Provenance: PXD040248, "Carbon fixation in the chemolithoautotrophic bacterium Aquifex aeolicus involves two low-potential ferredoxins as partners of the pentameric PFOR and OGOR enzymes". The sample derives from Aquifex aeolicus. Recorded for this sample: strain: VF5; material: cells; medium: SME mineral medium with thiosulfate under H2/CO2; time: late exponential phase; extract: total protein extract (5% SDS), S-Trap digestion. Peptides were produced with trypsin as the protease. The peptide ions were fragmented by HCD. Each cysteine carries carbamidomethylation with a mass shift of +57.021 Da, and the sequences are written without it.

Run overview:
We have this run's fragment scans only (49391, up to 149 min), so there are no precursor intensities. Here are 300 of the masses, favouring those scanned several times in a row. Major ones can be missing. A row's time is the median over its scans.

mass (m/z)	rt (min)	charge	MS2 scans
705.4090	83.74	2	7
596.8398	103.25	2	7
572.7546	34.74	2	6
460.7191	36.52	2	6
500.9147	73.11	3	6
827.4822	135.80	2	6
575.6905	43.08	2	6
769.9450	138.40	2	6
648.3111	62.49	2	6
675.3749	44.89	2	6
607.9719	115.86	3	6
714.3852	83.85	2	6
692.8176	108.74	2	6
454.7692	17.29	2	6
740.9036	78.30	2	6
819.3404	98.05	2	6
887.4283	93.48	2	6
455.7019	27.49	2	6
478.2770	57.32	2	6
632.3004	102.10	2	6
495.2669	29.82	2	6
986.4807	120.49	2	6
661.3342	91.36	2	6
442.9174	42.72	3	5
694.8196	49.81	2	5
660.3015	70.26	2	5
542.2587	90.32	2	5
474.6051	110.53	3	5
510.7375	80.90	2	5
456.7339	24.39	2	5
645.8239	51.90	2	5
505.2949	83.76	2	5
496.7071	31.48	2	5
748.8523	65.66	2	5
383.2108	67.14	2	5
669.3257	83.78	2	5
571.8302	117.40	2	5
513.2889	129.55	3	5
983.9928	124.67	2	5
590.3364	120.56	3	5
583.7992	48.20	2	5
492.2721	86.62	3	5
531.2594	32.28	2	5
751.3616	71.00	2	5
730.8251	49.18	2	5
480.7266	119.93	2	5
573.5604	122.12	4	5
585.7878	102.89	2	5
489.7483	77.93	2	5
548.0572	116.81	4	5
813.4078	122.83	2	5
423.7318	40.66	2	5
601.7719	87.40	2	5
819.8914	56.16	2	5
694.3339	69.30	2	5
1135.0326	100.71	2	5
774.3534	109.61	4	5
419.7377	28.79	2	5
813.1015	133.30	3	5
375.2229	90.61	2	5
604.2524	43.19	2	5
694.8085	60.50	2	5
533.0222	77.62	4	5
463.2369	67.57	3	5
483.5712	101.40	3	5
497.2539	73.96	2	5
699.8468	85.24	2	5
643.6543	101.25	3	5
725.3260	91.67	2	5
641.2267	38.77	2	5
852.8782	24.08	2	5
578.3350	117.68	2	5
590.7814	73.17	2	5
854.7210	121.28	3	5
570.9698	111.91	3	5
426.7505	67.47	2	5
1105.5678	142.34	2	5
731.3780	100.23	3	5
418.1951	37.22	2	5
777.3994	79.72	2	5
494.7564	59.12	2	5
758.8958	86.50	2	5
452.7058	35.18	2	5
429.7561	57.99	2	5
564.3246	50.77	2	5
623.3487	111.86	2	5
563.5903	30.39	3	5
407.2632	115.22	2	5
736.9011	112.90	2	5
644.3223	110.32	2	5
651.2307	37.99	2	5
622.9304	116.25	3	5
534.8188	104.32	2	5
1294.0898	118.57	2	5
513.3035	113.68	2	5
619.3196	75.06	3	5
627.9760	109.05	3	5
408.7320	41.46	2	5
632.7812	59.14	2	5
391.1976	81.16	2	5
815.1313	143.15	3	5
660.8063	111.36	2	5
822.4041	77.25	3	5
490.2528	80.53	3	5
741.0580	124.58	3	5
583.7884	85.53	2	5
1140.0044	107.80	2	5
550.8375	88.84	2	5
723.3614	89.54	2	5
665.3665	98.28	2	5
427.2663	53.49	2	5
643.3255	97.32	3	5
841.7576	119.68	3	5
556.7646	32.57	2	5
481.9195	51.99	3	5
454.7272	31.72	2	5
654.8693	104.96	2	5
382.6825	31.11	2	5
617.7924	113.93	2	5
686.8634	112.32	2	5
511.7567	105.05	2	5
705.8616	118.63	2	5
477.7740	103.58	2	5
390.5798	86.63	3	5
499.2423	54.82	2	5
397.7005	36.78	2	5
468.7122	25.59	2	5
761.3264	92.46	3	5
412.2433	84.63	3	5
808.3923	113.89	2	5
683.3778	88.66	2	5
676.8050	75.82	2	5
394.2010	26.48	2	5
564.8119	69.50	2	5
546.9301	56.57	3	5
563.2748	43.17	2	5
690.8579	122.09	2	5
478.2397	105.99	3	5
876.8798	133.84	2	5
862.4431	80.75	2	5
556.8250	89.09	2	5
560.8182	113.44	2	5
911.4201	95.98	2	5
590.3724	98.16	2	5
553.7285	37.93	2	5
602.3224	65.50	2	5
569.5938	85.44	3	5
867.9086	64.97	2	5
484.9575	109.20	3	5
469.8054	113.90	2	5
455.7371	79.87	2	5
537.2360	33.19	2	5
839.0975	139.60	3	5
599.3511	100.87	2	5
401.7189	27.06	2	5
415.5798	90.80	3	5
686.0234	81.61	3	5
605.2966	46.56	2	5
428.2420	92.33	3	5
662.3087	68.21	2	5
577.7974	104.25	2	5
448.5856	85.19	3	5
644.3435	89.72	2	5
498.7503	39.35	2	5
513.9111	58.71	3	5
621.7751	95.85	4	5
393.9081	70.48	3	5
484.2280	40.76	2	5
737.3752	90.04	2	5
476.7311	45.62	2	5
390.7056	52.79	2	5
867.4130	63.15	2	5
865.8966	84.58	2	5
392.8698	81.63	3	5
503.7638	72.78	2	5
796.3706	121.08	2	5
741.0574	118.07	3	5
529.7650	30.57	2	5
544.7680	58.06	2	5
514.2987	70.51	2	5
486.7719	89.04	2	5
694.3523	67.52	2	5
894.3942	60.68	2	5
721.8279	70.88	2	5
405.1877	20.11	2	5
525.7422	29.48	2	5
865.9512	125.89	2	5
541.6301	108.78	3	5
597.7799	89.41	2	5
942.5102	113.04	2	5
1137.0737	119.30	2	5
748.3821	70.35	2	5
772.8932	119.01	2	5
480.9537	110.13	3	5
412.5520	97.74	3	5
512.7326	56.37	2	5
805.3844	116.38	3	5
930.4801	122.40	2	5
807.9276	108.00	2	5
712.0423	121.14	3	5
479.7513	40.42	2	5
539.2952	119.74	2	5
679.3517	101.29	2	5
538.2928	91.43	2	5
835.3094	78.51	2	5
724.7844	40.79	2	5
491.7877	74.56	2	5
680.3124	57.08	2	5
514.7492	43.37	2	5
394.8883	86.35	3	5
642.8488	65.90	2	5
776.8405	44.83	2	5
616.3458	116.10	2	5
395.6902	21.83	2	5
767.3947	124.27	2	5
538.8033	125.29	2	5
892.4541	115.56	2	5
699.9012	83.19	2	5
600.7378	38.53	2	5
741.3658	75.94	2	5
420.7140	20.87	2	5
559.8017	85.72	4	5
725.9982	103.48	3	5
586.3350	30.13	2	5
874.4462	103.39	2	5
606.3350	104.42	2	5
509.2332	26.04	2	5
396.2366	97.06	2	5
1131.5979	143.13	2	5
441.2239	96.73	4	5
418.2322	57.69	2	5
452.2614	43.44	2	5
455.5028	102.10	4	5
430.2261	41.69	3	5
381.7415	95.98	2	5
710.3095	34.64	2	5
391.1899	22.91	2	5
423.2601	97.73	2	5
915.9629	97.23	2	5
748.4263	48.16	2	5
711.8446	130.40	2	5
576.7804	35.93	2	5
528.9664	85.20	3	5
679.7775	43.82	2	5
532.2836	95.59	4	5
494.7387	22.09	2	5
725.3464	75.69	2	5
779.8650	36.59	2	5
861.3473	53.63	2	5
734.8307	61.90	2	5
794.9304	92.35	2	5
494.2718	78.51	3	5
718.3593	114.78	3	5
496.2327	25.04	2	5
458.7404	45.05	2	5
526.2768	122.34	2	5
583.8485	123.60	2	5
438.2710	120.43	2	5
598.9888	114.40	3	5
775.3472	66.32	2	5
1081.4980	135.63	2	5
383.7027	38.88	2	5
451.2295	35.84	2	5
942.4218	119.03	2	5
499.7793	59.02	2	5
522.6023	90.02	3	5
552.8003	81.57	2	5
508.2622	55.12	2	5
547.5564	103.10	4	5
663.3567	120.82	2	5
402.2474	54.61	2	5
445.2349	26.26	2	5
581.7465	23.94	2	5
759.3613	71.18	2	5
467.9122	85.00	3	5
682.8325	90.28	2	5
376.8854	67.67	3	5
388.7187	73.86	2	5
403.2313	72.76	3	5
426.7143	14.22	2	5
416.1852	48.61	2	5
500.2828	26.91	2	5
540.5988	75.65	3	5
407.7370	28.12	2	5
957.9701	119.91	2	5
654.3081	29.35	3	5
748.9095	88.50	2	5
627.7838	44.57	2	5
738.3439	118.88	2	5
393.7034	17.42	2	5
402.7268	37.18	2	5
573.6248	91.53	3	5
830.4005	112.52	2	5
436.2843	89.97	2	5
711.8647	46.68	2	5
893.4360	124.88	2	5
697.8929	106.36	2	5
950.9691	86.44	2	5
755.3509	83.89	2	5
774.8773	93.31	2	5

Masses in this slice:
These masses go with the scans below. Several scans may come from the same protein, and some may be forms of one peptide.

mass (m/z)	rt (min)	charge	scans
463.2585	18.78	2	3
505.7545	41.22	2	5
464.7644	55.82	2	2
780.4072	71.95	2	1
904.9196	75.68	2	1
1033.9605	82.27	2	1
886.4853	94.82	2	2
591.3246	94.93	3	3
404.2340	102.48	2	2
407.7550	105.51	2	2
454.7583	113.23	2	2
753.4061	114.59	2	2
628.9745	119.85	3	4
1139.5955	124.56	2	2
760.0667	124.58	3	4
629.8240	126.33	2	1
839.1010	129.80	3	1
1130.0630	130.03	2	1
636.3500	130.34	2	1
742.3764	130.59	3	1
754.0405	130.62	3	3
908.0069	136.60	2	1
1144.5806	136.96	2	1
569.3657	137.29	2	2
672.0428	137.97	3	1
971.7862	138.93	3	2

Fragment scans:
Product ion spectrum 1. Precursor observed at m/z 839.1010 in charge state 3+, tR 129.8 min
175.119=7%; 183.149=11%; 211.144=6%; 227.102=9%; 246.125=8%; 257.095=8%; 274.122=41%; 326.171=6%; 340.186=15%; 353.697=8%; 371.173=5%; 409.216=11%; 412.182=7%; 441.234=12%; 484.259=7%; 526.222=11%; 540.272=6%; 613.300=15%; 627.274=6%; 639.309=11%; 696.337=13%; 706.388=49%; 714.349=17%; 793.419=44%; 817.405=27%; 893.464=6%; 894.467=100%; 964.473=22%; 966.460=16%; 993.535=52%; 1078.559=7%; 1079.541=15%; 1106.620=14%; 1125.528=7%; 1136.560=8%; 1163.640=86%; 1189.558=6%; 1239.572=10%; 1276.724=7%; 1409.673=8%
Candidate sequences:
1) ICPIETPEGQNIGLVTSPTVYAR, probability 99%
Interpreted peaks:
ion	m/z
y1	175.12
y3	409.22
y6	706.39
y6²⁺	353.70
y7	793.42
y8	894.47
y9	993.54
y10	1106.62
y11	1163.64
y12	1276.72
b2	274.12
b3	371.17
b4	484.26
b5	613.30
b6	714.35
b10	1125.53
b11	1239.57
b13	1409.67
b6-H2O	696.34
a2	246.13
int. PI-CO	183.15
int. PI	211.14
int. PE	227.10
int. PIE	340.19
int. PEGQ	412.18
int. PIET	441.23
int. PEGQN	526.22
int. PEGQNI	639.31

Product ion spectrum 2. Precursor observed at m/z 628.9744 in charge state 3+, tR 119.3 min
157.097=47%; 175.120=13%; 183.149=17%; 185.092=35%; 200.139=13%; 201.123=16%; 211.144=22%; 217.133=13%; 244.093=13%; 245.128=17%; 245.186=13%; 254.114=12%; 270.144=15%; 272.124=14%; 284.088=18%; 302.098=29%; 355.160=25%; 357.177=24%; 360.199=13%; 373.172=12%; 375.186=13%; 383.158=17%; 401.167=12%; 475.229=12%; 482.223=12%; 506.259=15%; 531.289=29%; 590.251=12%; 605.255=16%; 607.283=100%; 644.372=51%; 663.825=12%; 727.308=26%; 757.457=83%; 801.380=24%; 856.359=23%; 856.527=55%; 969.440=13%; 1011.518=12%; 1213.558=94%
Candidate sequences:
1) SPSSSLIPFLEHDDANR, probability 99%
Interpreted peaks:
ion	m/z
y1	175.12
y3	360.20
y4	475.23
y5	590.25
y6	727.31
y7	856.36
y8	969.44
y10	1213.56
y10²⁺	607.28
y11²⁺	663.83
b2	185.09
b3	272.12
b3-H2O	254.11
a2	157.10
int. IP-CO	183.15
int. SL	201.12
int. IP	211.14
int. PF-CO	217.13
int. PF	245.13
int. DDA	302.10
int. SSSL	375.19

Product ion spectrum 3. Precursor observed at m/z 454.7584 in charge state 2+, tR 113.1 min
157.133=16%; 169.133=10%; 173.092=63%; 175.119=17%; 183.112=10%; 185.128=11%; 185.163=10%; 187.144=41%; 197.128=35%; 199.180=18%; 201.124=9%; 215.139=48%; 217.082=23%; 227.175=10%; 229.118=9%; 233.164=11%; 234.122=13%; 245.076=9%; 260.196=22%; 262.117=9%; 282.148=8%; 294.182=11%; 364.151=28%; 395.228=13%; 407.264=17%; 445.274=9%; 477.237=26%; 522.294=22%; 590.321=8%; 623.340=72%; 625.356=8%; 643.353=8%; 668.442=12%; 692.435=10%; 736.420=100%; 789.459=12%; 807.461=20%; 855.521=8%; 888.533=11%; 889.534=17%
Candidate sequences:
1) TAITDFLK, probability 99%
Interpreted peaks:
ion	m/z
y2	260.20
y3	407.26
y4	522.29
y5	623.34
y6	736.42
y7	807.46
b2	173.09
y7-H2O²⁺	395.23
int. AI-CO	157.13
int. AI	185.13
int. IT-CO	187.14
int. IT-H2O	197.13
int. IT	215.14
int. TD	217.08
int. TDF	364.15
int. ITDF	477.24

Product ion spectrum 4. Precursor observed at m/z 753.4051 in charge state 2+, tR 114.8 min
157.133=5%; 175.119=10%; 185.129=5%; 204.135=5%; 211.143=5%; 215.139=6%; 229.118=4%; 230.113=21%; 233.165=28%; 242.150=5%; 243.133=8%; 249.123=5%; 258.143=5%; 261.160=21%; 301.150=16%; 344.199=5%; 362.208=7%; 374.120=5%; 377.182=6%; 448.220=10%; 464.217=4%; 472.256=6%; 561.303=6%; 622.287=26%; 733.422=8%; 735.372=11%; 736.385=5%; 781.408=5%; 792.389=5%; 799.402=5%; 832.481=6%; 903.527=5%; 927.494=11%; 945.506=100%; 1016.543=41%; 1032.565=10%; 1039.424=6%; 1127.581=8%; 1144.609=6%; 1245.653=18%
Candidate sequences:
1) IFTQAPLIGTGMEK, probability 99%
Interpreted peaks:
ion	m/z
y4	464.22
y6	622.29
y7	735.37
y9	945.51
y10	1016.54
y11	1144.61
y12	1245.65
b2	261.16
b3	362.21
b5	561.30
y2-H2O	258.14
y9-H2O	927.49
y11-NH3	1127.58
b3-H2O	344.20
b4-H2O	472.26
a2	233.17
int. PL	211.14
int. TQ	230.11
int. FT	249.12
int. TQA	301.15
int. FTQ	377.18
int. FTQA	448.22

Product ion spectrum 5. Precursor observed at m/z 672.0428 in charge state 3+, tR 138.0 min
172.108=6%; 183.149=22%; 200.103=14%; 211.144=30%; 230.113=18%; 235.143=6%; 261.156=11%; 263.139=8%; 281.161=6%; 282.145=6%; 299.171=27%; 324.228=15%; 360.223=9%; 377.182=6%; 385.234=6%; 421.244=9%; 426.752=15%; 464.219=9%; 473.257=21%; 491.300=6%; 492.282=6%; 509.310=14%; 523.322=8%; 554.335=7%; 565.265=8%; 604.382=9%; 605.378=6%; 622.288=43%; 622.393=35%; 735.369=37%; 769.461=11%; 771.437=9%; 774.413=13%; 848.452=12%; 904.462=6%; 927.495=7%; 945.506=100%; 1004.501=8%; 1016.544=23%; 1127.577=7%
Compared with scan 4, this peptide measures about 508.31 Da heavier. Shared peaks include that scan's y4, y6, y7, y9 and y10. Shifted by that mass: scan 4's b2 to 769.46 (b7 here).
Candidate sequences:
1) QAVPLIFTQAPLIGTGMEK, probability 99%
Interpreted peaks:
ion	m/z
y4	464.22
y5	565.27
y6	622.29
y7	735.37
y8	848.45
y9	945.51
y9²⁺	473.26
y10	1016.54
b2	200.10
b3	299.17
b5	509.31
b6	622.39
b7	769.46
y9-H2O	927.50
y11-NH3	1127.58
b3-H2O	281.16
b3-NH3	282.15
b5-H2O	491.30
b5-NH3	492.28
b6-H2O	604.38
a2	172.11
int. PL-CO	183.15
int. PL	211.14
int. TQ	230.11
int. PLI	324.23
int. FTQ	377.18

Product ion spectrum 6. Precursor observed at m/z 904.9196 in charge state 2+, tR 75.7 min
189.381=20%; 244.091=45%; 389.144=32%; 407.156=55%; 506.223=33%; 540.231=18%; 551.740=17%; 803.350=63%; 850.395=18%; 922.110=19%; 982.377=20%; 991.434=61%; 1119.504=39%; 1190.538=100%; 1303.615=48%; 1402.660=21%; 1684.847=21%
Candidate sequences:
1) ENYVIAQSTPTDEEGR, probability 90%
Interpreted peaks:
ion	m/z
y7	803.35
y9	991.43
y10	1119.50
y11	1190.54
y12	1303.62
y13	1402.66
b2	244.09
b3	407.16
b4	506.22
y10-NH3²⁺	551.74
b3-H2O	389.14

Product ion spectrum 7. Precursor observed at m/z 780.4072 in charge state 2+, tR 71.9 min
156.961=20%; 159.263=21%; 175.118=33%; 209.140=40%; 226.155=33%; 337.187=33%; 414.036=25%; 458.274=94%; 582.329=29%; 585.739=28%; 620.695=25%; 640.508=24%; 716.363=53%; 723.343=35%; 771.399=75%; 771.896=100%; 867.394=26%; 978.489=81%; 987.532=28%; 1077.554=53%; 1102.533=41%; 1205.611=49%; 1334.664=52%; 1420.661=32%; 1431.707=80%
Candidate sequences:
1) KPEQVEYIDVSPR, probability 99%
Interpreted peaks:
ion	m/z
y1	175.12
y4	458.27
y8	978.49
y9	1077.55
y10	1205.61
y11	1334.66
y12	1431.71
y12²⁺	716.36
b2	226.16
b5	582.33
b8	987.53
b9	1102.53
b3-H2O	337.19
prec-H2O²⁺	771.40
prec-NH3²⁺	771.90

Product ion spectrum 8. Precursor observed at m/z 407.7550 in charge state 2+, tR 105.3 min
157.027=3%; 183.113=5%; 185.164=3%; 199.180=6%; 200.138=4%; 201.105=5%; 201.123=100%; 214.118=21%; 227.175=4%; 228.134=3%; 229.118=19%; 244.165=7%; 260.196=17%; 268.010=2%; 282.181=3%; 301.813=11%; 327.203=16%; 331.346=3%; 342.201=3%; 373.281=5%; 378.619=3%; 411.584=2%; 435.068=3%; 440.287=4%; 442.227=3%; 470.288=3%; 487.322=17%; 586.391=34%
Candidate sequences:
1) DLVNILK, probability 95%
Interpreted peaks:
ion	m/z
y2	260.20
y3	373.28
y4	487.32
y4²⁺	244.17
y5	586.39
b2	229.12
b4	442.23
a2	201.12
int. IL-CO	199.18
int. NI-CO	200.14
int. VN	214.12
int. IL	227.18
int. NI	228.13
int. LVN	327.20
int. LVNI	440.29

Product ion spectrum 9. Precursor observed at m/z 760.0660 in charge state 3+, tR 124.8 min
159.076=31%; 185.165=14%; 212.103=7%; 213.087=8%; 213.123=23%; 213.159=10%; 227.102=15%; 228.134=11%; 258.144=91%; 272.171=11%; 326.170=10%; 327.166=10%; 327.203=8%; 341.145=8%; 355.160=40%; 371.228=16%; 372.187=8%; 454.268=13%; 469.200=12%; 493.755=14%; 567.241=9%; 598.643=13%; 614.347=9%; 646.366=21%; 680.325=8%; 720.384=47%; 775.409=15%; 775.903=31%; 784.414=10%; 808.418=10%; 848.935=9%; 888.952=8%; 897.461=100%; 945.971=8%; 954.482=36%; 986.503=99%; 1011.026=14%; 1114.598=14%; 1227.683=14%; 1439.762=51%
Candidate sequences:
1) SAVINPEQPDLKPQDFINPR, probability 99%
Interpreted peaks:
ion	m/z
y2	272.17
y5	646.37
y8	986.50
y8²⁺	493.76
y9	1114.60
y10	1227.68
y10²⁺	614.35
y12	1439.76
y12²⁺	720.38
y13²⁺	784.41
y14²⁺	848.94
y15²⁺	897.46
y16²⁺	954.48
y17²⁺	1011.03
b2	159.08
b3	258.14
b4	371.23
y13-H2O²⁺	775.41
y13-NH3²⁺	775.90
y15-NH3²⁺	888.95
y16-NH3²⁺	945.97
int. VI-CO	185.17
int. NP	212.10
int. PD	213.09
int. VI	213.16
int. PE	227.10
int. IN	228.13
int. PDL	326.17
int. VIN	327.20
int. NPE	341.15
int. PEQ	355.16
int. PDLK	454.27
int. NPEQ	469.20
int. PEQPD	567.24
int. PEQPDL	680.33

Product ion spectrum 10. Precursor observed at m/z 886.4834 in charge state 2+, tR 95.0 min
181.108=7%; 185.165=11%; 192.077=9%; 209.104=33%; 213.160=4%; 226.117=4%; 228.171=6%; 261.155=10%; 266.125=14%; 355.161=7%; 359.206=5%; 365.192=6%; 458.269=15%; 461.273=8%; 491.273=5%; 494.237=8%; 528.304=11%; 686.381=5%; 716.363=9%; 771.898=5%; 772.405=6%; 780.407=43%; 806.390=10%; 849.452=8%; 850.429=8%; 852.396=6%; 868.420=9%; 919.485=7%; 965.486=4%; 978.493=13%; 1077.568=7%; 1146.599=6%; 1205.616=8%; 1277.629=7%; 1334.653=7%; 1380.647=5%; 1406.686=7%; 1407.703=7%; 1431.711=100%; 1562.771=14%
Against scan 7, this peptide measures about 212.15 Da heavier. Recurring here: that scan's y4, y8, y9, y10, y11, y12 and y12²⁺.
Candidate sequences:
1) LVKPEQVEYIDVSPR, probability 99%
Interpreted peaks:
ion	m/z
y3	359.21
y4	458.27
y6	686.38
y7	849.45
y8	978.49
y9	1077.57
y10	1205.62
y11	1334.65
y12	1431.71
y12²⁺	716.36
y13²⁺	780.41
b2	213.16
y13-NH3²⁺	771.90
a2	185.17
int. VK	228.17
int. PEQ	355.16
y13-NH3²⁺ 13C	772.41
Another precursor seems to contribute: AHGVEMNLLSEESINK [z=2] - b2 209.10, y2 261.16, b3 266.13, b4 365.19, y4 461.27, b5 494.24, y7 806.39, b9 965.49, y10 1146.60, y12 1406.69, y14 1562.77

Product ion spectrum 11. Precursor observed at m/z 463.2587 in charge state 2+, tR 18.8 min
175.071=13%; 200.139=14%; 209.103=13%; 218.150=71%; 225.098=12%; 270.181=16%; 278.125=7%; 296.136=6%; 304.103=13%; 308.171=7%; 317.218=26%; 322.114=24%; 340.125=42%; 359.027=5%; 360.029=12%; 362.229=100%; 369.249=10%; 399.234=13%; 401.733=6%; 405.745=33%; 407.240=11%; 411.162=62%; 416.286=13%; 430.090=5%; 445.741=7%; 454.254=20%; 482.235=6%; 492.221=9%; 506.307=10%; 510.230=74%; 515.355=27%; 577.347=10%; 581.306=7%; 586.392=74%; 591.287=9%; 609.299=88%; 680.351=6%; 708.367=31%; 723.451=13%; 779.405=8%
Candidate sequences:
1) DSHAVVVAK, probability 99%
Interpreted peaks:
ion	m/z
y2	218.15
y3	317.22
y4	416.29
y5	515.36
y6	586.39
y7	723.45
y7²⁺	362.23
y8²⁺	405.75
b3	340.13
b4	411.16
b5	510.23
b6	609.30
b7	708.37
b8	779.41
y2-H2O	200.14
b3-H2O	322.11
b5-H2O	492.22
b6-H2O	591.29
a2	175.07
a5	482.24
a6	581.31
prec-H2O²⁺	454.25
int. HA	209.10
int. SH	225.10
int. AVV	270.18
int. SHA-H2O	278.13
int. SHA	296.14
int. HAV	308.17
int. AVVV	369.25
int. HAVV	407.24

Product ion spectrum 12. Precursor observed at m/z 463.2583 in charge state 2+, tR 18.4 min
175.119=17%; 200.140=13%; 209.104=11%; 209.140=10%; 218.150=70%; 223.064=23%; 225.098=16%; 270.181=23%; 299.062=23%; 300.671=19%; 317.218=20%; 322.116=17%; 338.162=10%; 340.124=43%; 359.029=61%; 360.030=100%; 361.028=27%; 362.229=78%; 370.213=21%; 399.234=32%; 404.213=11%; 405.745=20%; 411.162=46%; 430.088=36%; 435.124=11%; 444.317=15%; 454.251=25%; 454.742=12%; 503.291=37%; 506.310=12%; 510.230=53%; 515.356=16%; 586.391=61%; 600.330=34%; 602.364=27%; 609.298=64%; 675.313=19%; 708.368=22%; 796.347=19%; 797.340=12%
The same precursor as scan 11 and at about the same time. Shared peaks include scan 11's b6, b7, y2, y3, y5, y6, y7²⁺ and y8²⁺.
Candidate sequences:
1) DSHAVVVAK, probability 99%
Interpreted peaks:
ion	m/z
y2	218.15
y3	317.22
y5	515.36
y6	586.39
y7²⁺	362.23
y8²⁺	405.75
b3	340.12
b4	411.16
b5	510.23
b6	609.30
b7	708.37
y2-H2O	200.14
b3-H2O	322.12
prec-H2O²⁺	454.25
prec-NH3²⁺	454.74
int. HA	209.10
int. SH	225.10
int. AVV	270.18

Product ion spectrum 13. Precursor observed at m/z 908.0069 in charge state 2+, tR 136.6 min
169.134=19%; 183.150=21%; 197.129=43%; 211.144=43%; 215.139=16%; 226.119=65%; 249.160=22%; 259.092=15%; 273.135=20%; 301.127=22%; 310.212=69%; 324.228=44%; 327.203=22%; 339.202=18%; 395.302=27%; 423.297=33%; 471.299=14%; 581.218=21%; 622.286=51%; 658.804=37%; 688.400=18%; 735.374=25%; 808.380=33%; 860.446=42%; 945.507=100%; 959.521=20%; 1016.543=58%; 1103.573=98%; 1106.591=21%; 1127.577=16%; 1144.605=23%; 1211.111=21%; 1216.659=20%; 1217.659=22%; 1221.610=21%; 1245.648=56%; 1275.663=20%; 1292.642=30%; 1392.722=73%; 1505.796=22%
Against scan 5, this peptide measures about 199.11 Da lighter. The peaks in common include scan 5's y6, y7, y9 and y10. Moved by the same mass: scan 5's b6 to 423.30 (b4 here).
Candidate sequences:
1) VPLIFTQAPLIGTGMEK, probability 99%
Interpreted peaks:
ion	m/z
y6	622.29
y7	735.37
y9	945.51
y10	1016.54
y11	1144.61
y12	1245.65
y13	1392.72
y14	1505.80
b2	197.13
b3	310.21
b4	423.30
y11-NH3	1127.58
a2	169.13
a4	395.30
int. PL-CO	183.15
int. PL	211.14
int. PLI	324.23
int. PLIF	471.30

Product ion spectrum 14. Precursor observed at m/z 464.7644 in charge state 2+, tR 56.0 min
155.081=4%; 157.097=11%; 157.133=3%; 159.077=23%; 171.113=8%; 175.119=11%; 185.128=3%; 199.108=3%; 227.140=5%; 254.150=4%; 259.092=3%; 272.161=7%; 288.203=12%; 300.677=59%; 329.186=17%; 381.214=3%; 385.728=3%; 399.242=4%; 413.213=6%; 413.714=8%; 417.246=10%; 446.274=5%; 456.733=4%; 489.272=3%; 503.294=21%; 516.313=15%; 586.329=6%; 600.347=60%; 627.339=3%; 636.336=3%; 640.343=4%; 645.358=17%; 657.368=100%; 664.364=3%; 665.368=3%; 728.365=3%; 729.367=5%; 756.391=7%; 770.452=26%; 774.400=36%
Candidate sequences:
1) SALGPGGLTR, probability 99%
Interpreted peaks:
ion	m/z
y1	175.12
y4	446.27
y5	503.29
y6	600.35
y6²⁺	300.68
y7	657.37
y8	770.45
y8²⁺	385.73
b2	159.08
b3	272.16
b4	329.19
y7-NH3	640.34
b3-H2O	254.15
int. GP	155.08
int. AL-CO	157.13
int. LG	171.11
int. AL	185.13

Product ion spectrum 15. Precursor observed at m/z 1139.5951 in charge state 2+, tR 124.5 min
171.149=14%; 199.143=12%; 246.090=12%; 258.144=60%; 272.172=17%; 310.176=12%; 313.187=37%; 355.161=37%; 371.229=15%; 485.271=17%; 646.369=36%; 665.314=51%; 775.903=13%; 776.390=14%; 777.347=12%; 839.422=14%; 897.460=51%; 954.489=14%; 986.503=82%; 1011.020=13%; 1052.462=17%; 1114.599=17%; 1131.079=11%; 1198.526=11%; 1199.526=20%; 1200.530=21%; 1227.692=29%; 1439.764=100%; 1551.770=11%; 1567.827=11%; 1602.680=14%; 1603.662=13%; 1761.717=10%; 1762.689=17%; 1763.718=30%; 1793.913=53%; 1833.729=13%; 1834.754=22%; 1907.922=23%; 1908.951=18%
The same neutral mass as scan 9, in a different charge state and at about the same time. The peaks in common include scan 9's y5, y8, y9, y10, y12, y15²⁺, y16²⁺ and y17²⁺.
Candidate sequences:
1) SAVINPEQPDLKPQDFINPR, probability 99%
Interpreted peaks:
ion	m/z
y2	272.17
y5	646.37
y8	986.50
y9	1114.60
y10	1227.69
y12	1439.76
y13	1567.83
y15	1793.91
y15²⁺	897.46
y16²⁺	954.49
y17²⁺	1011.02
b3	258.14
b4	371.23
b5	485.27
b8	839.42
y13-NH3²⁺	775.90
prec-NH3²⁺	1131.08
int. PEQ	355.16

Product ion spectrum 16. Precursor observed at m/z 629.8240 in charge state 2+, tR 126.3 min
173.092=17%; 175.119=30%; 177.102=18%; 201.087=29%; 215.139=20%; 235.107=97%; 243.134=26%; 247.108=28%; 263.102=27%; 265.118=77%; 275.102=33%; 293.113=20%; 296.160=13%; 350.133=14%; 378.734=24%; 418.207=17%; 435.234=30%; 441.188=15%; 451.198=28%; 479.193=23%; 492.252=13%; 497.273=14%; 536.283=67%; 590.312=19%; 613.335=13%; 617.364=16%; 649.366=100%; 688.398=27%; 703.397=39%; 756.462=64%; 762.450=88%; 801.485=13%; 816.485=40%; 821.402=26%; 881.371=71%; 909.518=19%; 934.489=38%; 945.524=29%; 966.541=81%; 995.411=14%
Candidate sequences:
1) EYGFLITPYR, probability 99%
Interpreted peaks:
ion	m/z
y1	175.12
y3	435.23
y4	536.28
y5	649.37
y6	762.45
y7	909.52
y8	966.54
b2	293.11
b3	350.13
y3-NH3	418.21
b2-H2O	275.10
b4-H2O	479.19
a2	265.12
int. IT	215.14

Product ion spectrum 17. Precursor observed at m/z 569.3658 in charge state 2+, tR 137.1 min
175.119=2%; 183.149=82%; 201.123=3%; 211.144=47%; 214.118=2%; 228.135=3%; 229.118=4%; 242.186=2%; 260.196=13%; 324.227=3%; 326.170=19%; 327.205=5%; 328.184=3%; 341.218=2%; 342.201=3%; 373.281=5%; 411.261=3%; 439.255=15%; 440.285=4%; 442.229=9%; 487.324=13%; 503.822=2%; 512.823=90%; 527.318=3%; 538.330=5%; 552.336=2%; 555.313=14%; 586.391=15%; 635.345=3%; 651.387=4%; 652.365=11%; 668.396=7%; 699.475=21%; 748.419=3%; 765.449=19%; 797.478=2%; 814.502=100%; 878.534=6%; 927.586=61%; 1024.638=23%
Relative to scan 8, this peptide measures about 323.22 Da heavier. Recurring here: scan 8's y2, y3, y4 and y5. Moved by the same mass: scan 8's b2 to 552.34 (b5 here), b4 to 765.45 (b7 here).
Candidate sequences:
1) LPIDLVNILK, probability 99%
Interpreted peaks:
ion	m/z
y2	260.20
y3	373.28
y4	487.32
y5	586.39
y6	699.48
y7	814.50
y8	927.59
y9	1024.64
y9²⁺	512.82
b2	211.14
b3	324.23
b4	439.26
b5	552.34
b7	765.45
b8	878.53
y2-H2O	242.19
y7-NH3	797.48
y9-H2O²⁺	503.82
b7-NH3	748.42
a2	183.15
a4	411.26
int. ID-CO	201.12
int. VN	214.12
int. NI	228.14
int. ID	229.12
int. PID	326.17
int. DLV	328.18
int. NIL	341.22
int. IDL	342.20
int. LVNI	440.29
int. DLVN	442.23
int. PIDLVN	652.37

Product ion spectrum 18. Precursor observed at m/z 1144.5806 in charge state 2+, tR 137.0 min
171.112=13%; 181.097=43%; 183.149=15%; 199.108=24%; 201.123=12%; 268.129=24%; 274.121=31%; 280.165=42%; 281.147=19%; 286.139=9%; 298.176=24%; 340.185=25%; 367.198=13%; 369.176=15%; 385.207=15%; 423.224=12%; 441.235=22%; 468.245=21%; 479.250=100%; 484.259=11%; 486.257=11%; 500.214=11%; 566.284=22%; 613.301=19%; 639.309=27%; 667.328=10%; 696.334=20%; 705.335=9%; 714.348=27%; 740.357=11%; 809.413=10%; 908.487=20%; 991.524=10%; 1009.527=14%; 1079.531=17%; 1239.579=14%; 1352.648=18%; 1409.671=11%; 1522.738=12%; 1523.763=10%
Relative to scan 1, the neutral mass is about 227.13 Da lighter. The peaks in common include scan 1's b2, b4, b5, b6 and b13. Shifted by that mass: scan 1's y6 to 479.25 (y4 here), y7 to 566.28 (y5 here), y8 to 667.33 (y6 here).
Candidate sequences:
1) ICPIETPEGQNIGLVTSPTVY, probability 99%
Interpreted peaks:
ion	m/z
y2	281.15
y4	479.25
y5	566.28
y6	667.33
b2	274.12
b4	484.26
b5	613.30
b6	714.35
b12	1352.65
b13	1409.67
b6-H2O	696.33
int. TSP-H2O	268.13
int. PTV-H2O	280.17
int. TSP	286.14
int. PTV	298.18
int. PIE	340.19
int. VTSP	385.21
int. PIET	441.24
int. CPIE	500.21
int. PEGQNI	639.31

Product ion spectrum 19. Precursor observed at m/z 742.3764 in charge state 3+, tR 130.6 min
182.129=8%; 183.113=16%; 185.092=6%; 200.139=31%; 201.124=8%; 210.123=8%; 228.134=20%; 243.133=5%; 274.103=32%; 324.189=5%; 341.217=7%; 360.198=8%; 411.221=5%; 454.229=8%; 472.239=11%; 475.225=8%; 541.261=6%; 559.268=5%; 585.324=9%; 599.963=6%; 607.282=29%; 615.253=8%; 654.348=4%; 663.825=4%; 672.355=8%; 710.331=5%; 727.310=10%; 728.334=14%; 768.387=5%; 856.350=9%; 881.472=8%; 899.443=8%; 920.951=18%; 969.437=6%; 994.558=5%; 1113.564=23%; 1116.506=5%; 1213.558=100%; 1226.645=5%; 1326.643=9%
Compared with scan 2, this peptide measures about 340.21 Da heavier. The peaks in common include that scan's y3, y4, y6, y7, y8, y10, y10²⁺ and y11²⁺.
Candidate sequences:
1) QVISPSSSLIPFLEHDDANR, probability 99%
Interpreted peaks:
ion	m/z
y3	360.20
y4	475.23
y6	727.31
y7	856.35
y8	969.44
y9	1116.51
y10	1213.56
y10²⁺	607.28
y11	1326.64
y11²⁺	663.83
y16²⁺	899.44
b2	228.13
b3	341.22
b2-H2O	210.12
b3-NH3	324.19
b4-NH3	411.22
b8-H2O	768.39
b9-H2O	881.47
b10-H2O	994.56
a2	200.14
int. IS-H2O	183.11
int. SP	185.09
int. IS	201.12
int. LE	243.13
int. PSSSL	472.24
int. PSSSLI	585.32

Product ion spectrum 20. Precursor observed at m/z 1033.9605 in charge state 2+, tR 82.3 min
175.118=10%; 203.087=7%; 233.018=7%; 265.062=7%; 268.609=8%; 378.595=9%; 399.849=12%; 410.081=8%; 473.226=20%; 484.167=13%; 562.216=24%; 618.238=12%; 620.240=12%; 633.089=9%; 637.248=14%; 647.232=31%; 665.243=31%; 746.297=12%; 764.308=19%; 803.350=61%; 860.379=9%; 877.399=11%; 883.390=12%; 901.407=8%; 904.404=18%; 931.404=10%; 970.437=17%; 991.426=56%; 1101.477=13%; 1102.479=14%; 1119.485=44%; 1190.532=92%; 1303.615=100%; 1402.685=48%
Against scan 6, the neutral mass is about 258.08 Da heavier. Shared peaks include scan 6's y7, y9, y10, y11, y12 and y13. Shifted by that mass: that scan's b3 to 665.24 (b5 here), b4 to 764.31 (b6 here).
Candidate sequences:
1) EEENYVIAQSTPTDEEGR, probability 90%
Interpreted peaks:
ion	m/z
y1	175.12
y7	803.35
y8	904.40
y9	991.43
y10	1119.49
y11	1190.53
y12	1303.62
y13	1402.69
b5	665.24
b6	764.31
b7	877.40
y10-H2O	1101.48
y10-NH3	1102.48
b4-H2O	484.17
b5-H2O	647.23
b6-H2O	746.30
b7-NH3	860.38
b8-NH3	931.40
a5	637.25

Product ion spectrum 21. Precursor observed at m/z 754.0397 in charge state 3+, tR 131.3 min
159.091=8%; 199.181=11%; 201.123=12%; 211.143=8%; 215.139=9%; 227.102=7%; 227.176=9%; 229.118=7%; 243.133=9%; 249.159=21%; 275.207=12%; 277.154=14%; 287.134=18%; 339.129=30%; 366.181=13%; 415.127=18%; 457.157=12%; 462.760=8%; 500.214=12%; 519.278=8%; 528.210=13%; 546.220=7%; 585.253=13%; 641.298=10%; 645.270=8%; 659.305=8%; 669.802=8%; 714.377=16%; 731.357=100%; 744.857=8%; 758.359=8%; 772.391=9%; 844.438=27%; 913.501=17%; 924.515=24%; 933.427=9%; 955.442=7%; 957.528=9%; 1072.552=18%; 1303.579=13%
Candidate sequences:
1) TGQLSQYLDNTN(deam)PLSELTHK, probability 30%
2) TGQLSQYLDN(deam)TNPLSELTHK, probability 25%
3) TGQLSQ(deam)YLDNTNPLSELTHK, probability 5%
Interpreted peaks for the first candidate:
ion	m/z
y6	714.38
y8	924.52
y8²⁺	462.76
b3	287.13

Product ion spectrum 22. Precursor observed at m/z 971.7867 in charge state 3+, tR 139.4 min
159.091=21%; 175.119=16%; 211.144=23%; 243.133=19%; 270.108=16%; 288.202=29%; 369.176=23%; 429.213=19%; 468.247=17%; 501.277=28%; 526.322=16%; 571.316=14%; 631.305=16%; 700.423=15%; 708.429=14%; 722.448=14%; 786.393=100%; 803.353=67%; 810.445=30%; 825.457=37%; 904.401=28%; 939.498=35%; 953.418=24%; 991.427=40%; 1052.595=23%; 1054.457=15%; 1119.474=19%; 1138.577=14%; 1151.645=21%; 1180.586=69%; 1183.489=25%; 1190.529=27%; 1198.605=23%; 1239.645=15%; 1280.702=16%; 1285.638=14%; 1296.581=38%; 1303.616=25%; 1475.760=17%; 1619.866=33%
Against scan 20, this peptide measures about 846.43 Da heavier. The peaks in common include that scan's y1, y7, y8, y9, y11 and y12.
Candidate sequences:
1) IEWLAAYEEENYVIAQSTPTDEEGR, probability 90%
Interpreted peaks:
ion	m/z
y1	175.12
y7	803.35
y8	904.40
y9	991.43
y11	1190.53
y12	1303.62
b2	243.13
b3	429.21
imm(W)	159.09

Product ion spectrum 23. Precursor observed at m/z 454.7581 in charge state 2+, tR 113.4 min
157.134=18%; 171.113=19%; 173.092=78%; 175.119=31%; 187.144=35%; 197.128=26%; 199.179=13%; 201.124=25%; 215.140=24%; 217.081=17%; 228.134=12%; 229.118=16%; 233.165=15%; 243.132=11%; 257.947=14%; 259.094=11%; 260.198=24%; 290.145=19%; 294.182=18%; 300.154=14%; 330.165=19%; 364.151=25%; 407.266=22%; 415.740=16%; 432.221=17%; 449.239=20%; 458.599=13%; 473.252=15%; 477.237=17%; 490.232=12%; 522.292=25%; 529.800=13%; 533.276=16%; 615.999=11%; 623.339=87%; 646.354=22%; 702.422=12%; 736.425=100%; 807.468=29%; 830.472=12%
The same precursor as scan 3 and at about the same time. Shared peaks include scan 3's b2, y2, y3, y4, y5, y6 and y7.
Candidate sequences:
1) TAITDFLK, probability 99%
Interpreted peaks:
ion	m/z
y2	260.20
y3	407.27
y4	522.29
y5	623.34
y6	736.43
y7	807.47
b2	173.09
int. ITD	330.17
int. TDF	364.15
int. ITDF	477.24

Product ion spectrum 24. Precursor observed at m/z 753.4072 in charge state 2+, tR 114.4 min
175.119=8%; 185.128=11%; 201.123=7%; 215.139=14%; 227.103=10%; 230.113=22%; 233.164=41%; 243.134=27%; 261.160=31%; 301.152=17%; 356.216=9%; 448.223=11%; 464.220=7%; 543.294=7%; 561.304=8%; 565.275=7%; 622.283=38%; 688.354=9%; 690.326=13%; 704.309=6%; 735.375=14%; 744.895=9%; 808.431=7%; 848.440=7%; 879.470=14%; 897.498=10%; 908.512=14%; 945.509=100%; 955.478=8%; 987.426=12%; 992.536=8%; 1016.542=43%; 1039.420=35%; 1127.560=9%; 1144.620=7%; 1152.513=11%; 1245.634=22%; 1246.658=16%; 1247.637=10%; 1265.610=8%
The same precursor as scan 4 and at about the same time. Recurring here: scan 4's b5, y4, y6, y7, y9, y10, y11 and y12.
Candidate sequences:
1) IFTQAPLIGTGMEK, probability 99%
Interpreted peaks:
ion	m/z
y4	464.22
y5	565.28
y6	622.28
y7	735.38
y8	848.44
y9	945.51
y10	1016.54
y11	1144.62
y12	1245.63
b2	261.16
b5	561.30
y11-NH3	1127.56
y13-NH3²⁺	688.35
b5-H2O	543.29
a2	233.16
prec-NH3²⁺	744.90
int. TQ	230.11
int. TQA	301.15
int. FTQA	448.22

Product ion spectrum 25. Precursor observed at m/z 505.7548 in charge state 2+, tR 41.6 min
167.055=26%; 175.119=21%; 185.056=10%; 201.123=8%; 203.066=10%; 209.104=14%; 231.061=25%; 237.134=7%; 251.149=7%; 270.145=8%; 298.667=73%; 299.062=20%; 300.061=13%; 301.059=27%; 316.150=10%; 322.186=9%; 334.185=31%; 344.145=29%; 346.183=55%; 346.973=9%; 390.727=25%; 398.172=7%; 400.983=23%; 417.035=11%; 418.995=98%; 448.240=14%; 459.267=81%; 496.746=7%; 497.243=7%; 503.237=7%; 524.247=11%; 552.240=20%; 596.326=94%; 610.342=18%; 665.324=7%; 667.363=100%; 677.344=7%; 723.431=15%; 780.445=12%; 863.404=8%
Candidate sequences:
1) DDIAHLGNR, probability 99%
Interpreted peaks:
ion	m/z
y1	175.12
y3	346.18
y4	459.27
y5	596.33
y5²⁺	298.67
y6	667.36
y6²⁺	334.19
y7	780.45
y7²⁺	390.73
y8²⁺	448.24
b2	231.06
b3	344.15
b5	552.24
b6	665.32
a2	203.07
a3	316.15
a5	524.25
prec-H2O²⁺	496.75
prec-NH3²⁺	497.24
int. AH	209.10
int. HL	251.15
int. IAH	322.19

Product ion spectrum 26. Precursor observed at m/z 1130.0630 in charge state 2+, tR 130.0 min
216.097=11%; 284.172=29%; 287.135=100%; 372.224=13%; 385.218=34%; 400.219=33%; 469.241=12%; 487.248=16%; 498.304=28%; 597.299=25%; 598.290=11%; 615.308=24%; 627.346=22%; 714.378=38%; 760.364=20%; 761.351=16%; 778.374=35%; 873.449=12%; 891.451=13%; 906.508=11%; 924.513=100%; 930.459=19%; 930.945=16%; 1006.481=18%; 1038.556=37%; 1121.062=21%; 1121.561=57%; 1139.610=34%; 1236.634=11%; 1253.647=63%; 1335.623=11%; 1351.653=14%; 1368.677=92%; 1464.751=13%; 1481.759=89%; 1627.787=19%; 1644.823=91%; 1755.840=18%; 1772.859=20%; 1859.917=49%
Candidate sequences:
1) TGQLSQYLDNTNPLSELTHK, probability 99%
Interpreted peaks:
ion	m/z
y2	284.17
y3	385.22
y4	498.30
y5	627.35
y6	714.38
y8	924.51
y9	1038.56
y10	1139.61
y11	1253.65
y12	1368.68
y13	1481.76
y14	1644.82
y16	1859.92
y16²⁺	930.46
b3	287.14
b4	400.22
b5	487.25
b6	615.31
b7	778.37
b8	891.45
b9	1006.48
b12	1335.62
y8-H2O	906.51
y11-NH3	1236.63
y12-NH3	1351.65
y14-NH3	1627.79
y15-NH3	1755.84
b5-H2O	469.24
b6-H2O	597.30
b6-NH3	598.29
b7-H2O	760.36
b7-NH3	761.35
b8-H2O	873.45
a4	372.22
prec-H2O²⁺	1121.06
prec-NH3²⁺	1121.56
int. SQ	216.10

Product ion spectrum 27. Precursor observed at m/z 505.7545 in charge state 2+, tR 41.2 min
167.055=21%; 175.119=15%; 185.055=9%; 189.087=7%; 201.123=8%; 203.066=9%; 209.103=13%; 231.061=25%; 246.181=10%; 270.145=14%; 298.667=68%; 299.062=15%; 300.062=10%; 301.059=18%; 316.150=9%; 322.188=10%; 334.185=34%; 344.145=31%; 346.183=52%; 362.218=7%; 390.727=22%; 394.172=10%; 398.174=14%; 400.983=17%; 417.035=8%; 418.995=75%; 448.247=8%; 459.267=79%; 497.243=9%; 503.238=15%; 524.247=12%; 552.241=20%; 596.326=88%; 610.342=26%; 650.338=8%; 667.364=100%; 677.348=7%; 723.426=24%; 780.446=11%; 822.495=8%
The same precursor as scan 25 and at about the same time. Recurring here: scan 25's y3, y4, y5, y5²⁺, y6, y6²⁺, y7 and y7²⁺.
Candidate sequences:
1) DDIAHLGNR, probability 99%
Interpreted peaks:
ion	m/z
y1	175.12
y3	346.18
y4	459.27
y5	596.33
y5²⁺	298.67
y6	667.36
y6²⁺	334.19
y7	780.45
y7²⁺	390.73
b2	231.06
b3	344.15
b5	552.24
y6-NH3	650.34
a2	203.07
a3	316.15
a5	524.25
prec-NH3²⁺	497.24
int. AH	209.10
int. IAH	322.19

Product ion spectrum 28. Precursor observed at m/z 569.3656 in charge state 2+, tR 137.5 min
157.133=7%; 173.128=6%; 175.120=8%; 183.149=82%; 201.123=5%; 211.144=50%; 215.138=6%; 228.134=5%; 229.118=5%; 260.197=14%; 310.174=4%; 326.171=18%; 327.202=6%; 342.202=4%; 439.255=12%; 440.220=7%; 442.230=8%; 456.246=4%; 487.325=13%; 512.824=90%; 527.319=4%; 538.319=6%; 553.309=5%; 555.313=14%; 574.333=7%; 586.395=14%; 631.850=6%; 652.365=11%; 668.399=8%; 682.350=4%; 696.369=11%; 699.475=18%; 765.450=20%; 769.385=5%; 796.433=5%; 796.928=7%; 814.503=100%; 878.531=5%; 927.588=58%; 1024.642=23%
The same precursor as scan 17 and at about the same time. Recurring here: that scan's y2, y4, y5, y6, y7, y8, y9 and y9²⁺.
Candidate sequences:
1) LPIDLVNILK, probability 99%
Interpreted peaks:
ion	m/z
y2	260.20
y4	487.33
y5	586.40
y6	699.48
y7	814.50
y8	927.59
y9	1024.64
y9²⁺	512.82
b2	211.14
b4	439.26
b7	765.45
b8	878.53
a2	183.15
int. ID-CO	201.12
int. NI	228.13
int. ID	229.12
int. PID	326.17
int. LVN	327.20
int. IDL	342.20
int. DLVN	442.23
int. PIDLVN	652.37

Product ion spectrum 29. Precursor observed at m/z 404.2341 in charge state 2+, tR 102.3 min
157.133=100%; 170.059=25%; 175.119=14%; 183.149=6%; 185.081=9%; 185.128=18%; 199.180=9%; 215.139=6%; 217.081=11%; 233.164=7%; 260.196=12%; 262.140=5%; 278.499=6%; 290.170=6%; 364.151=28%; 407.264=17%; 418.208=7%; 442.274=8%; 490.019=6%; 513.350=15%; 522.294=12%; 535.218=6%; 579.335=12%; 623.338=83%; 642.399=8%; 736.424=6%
Relative to scan 23, this peptide measures about 101.05 Da lighter. The peaks in common include that scan's y2, y3, y4, y5 and y6.
Candidate sequences:
1) AITDFLK, probability 99%
Interpreted peaks:
ion	m/z
y2	260.20
y3	407.26
y4	522.29
y5	623.34
y6	736.42
b2	185.13
a2	157.13
int. IT	215.14
int. TD	217.08
int. TDF	364.15

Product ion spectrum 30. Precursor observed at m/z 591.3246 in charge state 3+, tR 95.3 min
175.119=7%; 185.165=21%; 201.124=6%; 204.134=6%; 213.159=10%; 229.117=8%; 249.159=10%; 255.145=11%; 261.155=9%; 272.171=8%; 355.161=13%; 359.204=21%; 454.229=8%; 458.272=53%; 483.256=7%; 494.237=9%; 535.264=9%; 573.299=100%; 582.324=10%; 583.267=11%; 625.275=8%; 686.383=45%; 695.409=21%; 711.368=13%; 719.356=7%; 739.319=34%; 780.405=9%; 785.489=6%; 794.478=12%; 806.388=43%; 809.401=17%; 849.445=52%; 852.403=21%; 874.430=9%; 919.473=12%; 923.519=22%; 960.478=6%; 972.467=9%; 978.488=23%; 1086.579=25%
Same neutral mass as scan 10, at another charge and at about the same time. The peaks in common include that scan's b2, y3, y4, y6, y7, y8 and y13²⁺.
Candidate sequences:
1) LVKPEQVEYIDVSPR, probability 99%
Interpreted peaks:
ion	m/z
y1	175.12
y2	272.17
y3	359.20
y4	458.27
y5	573.30
y6	686.38
y7	849.45
y8	978.49
y13²⁺	780.41
b2	213.16
b6	695.41
b7	794.48
b8	923.52
b9	1086.58
y2-NH3	255.15
y8-H2O	960.48
a2	185.17
int. VE-CO	201.12
int. VE	229.12
int. PEQ	355.16
int. PEQV	454.23
int. KPEQ	483.26

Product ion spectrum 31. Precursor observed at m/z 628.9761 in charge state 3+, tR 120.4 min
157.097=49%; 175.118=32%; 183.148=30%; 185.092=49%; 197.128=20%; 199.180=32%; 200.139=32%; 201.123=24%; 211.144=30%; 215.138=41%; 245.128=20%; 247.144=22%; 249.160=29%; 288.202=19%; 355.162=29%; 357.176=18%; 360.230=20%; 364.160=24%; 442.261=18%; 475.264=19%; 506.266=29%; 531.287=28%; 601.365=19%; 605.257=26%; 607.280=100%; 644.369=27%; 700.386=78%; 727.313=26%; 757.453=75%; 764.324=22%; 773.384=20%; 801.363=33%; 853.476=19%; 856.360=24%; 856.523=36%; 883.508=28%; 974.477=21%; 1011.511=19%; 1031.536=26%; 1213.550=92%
Same precursor as scan 2. The peaks in common include scan 2's b2, y1, y6, y7, y10 and y10²⁺.
Candidate sequences:
1) SPSSSLIPFLEHDDANR, probability 75%
Interpreted peaks:
ion	m/z
y1	175.12
y6	727.31
y6²⁺	364.16
y7	856.36
y10	1213.55
y10²⁺	607.28
b2	185.09
a2	157.10

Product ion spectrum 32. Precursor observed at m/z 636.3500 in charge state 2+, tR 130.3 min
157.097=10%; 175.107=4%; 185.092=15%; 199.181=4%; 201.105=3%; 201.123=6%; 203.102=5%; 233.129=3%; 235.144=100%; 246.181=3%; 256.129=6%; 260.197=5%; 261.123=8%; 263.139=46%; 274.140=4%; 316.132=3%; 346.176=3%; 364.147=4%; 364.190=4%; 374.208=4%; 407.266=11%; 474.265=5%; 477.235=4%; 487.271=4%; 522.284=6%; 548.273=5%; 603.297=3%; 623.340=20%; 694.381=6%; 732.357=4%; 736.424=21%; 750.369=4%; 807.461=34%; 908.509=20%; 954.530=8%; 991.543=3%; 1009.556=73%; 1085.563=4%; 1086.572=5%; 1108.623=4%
Compared with scan 3, this peptide measures about 363.18 Da heavier. Recurring here: that scan's y2, y3, y5, y6 and y7.
Candidate sequences:
1) YVTTAITDFLK, probability 99%
Interpreted peaks:
ion	m/z
y2	260.20
y3	407.27
y5	623.34
y6	736.42
y7	807.46
y8	908.51
y9	1009.56
y10	1108.62
b2	263.14
b3	364.19
y9-H2O	991.54
b3-H2O	346.18
a2	235.14
int. TT-CO	175.11
int. TT-H2O	185.09
int. VT	201.12
int. TT	203.10
int. TTA-H2O	256.13
int. TTA	274.14
int. TDF	364.15
int. ITDF	477.24

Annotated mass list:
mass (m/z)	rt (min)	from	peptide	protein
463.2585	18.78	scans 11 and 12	DSHAVVVAK	rpoB
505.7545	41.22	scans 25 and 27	DDIAHLGNR	rpoB
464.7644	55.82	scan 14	SALGPGGLTR	rpoB
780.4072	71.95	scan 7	KPEQVEYIDVSPR	rpoB
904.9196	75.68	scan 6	ENYVIAQSTPTDEEGR	rpoB
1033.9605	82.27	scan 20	EEENYVIAQSTPTDEEGR	rpoB
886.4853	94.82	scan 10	LVKPEQVEYIDVSPR	rpoB
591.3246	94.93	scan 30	LVKPEQVEYIDVSPR	rpoB
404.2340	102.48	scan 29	AITDFLK	rpoB
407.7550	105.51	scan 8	DLVNILK	rpoB
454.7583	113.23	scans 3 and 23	TAITDFLK	rpoB
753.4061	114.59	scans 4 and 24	IFTQAPLIGTGMEK	rpoB
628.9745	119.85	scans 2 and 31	SPSSSLIPFLEHDDANR	rpoB
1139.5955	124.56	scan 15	SAVINPEQPDLKPQDFINPR	rpoB
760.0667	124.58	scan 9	SAVINPEQPDLKPQDFINPR	rpoB
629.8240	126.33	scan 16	EYGFLITPYR	rpoB
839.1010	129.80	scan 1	ICPIETPEGQNIGLVTSPTVYAR	rpoB
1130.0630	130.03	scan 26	TGQLSQYLDNTNPLSELTHK	rpoB
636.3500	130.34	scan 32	YVTTAITDFLK	rpoB
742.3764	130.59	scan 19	QVISPSSSLIPFLEHDDANR	rpoB
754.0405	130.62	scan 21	TGQLSQYLDNTN(deam)PLSELTHK (only a guess)	rpoB, if the peptide is right
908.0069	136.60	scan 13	VPLIFTQAPLIGTGMEK	rpoB
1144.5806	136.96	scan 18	ICPIETPEGQNIGLVTSPTVY	rpoB
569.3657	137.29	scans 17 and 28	LPIDLVNILK	rpoB
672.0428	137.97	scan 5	QAVPLIFTQAPLIGTGMEK	rpoB
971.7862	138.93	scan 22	IEWLAAYEEENYVIAQSTPTDEEGR	rpoB

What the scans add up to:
- Scans 1, 2, 3, 4, 5, 6, 7, 8, 9, 10, 11, 12, 13, 14, 15, 16, 17, 18, 19, 20, 22, 23, 24, 25, 26, 27, 28, 29, 30 and 32: 23 peptides of DNA-directed RNA polymerase subunit beta (rpoB, O67762). These scans cover residues 501-510, 523-531, 559-609, 613-622, 640-662, 665-674, 685-709, 725-759, 769-787 and 792-800 of its 1468 residues. Scans 21 and 31 may belong here too.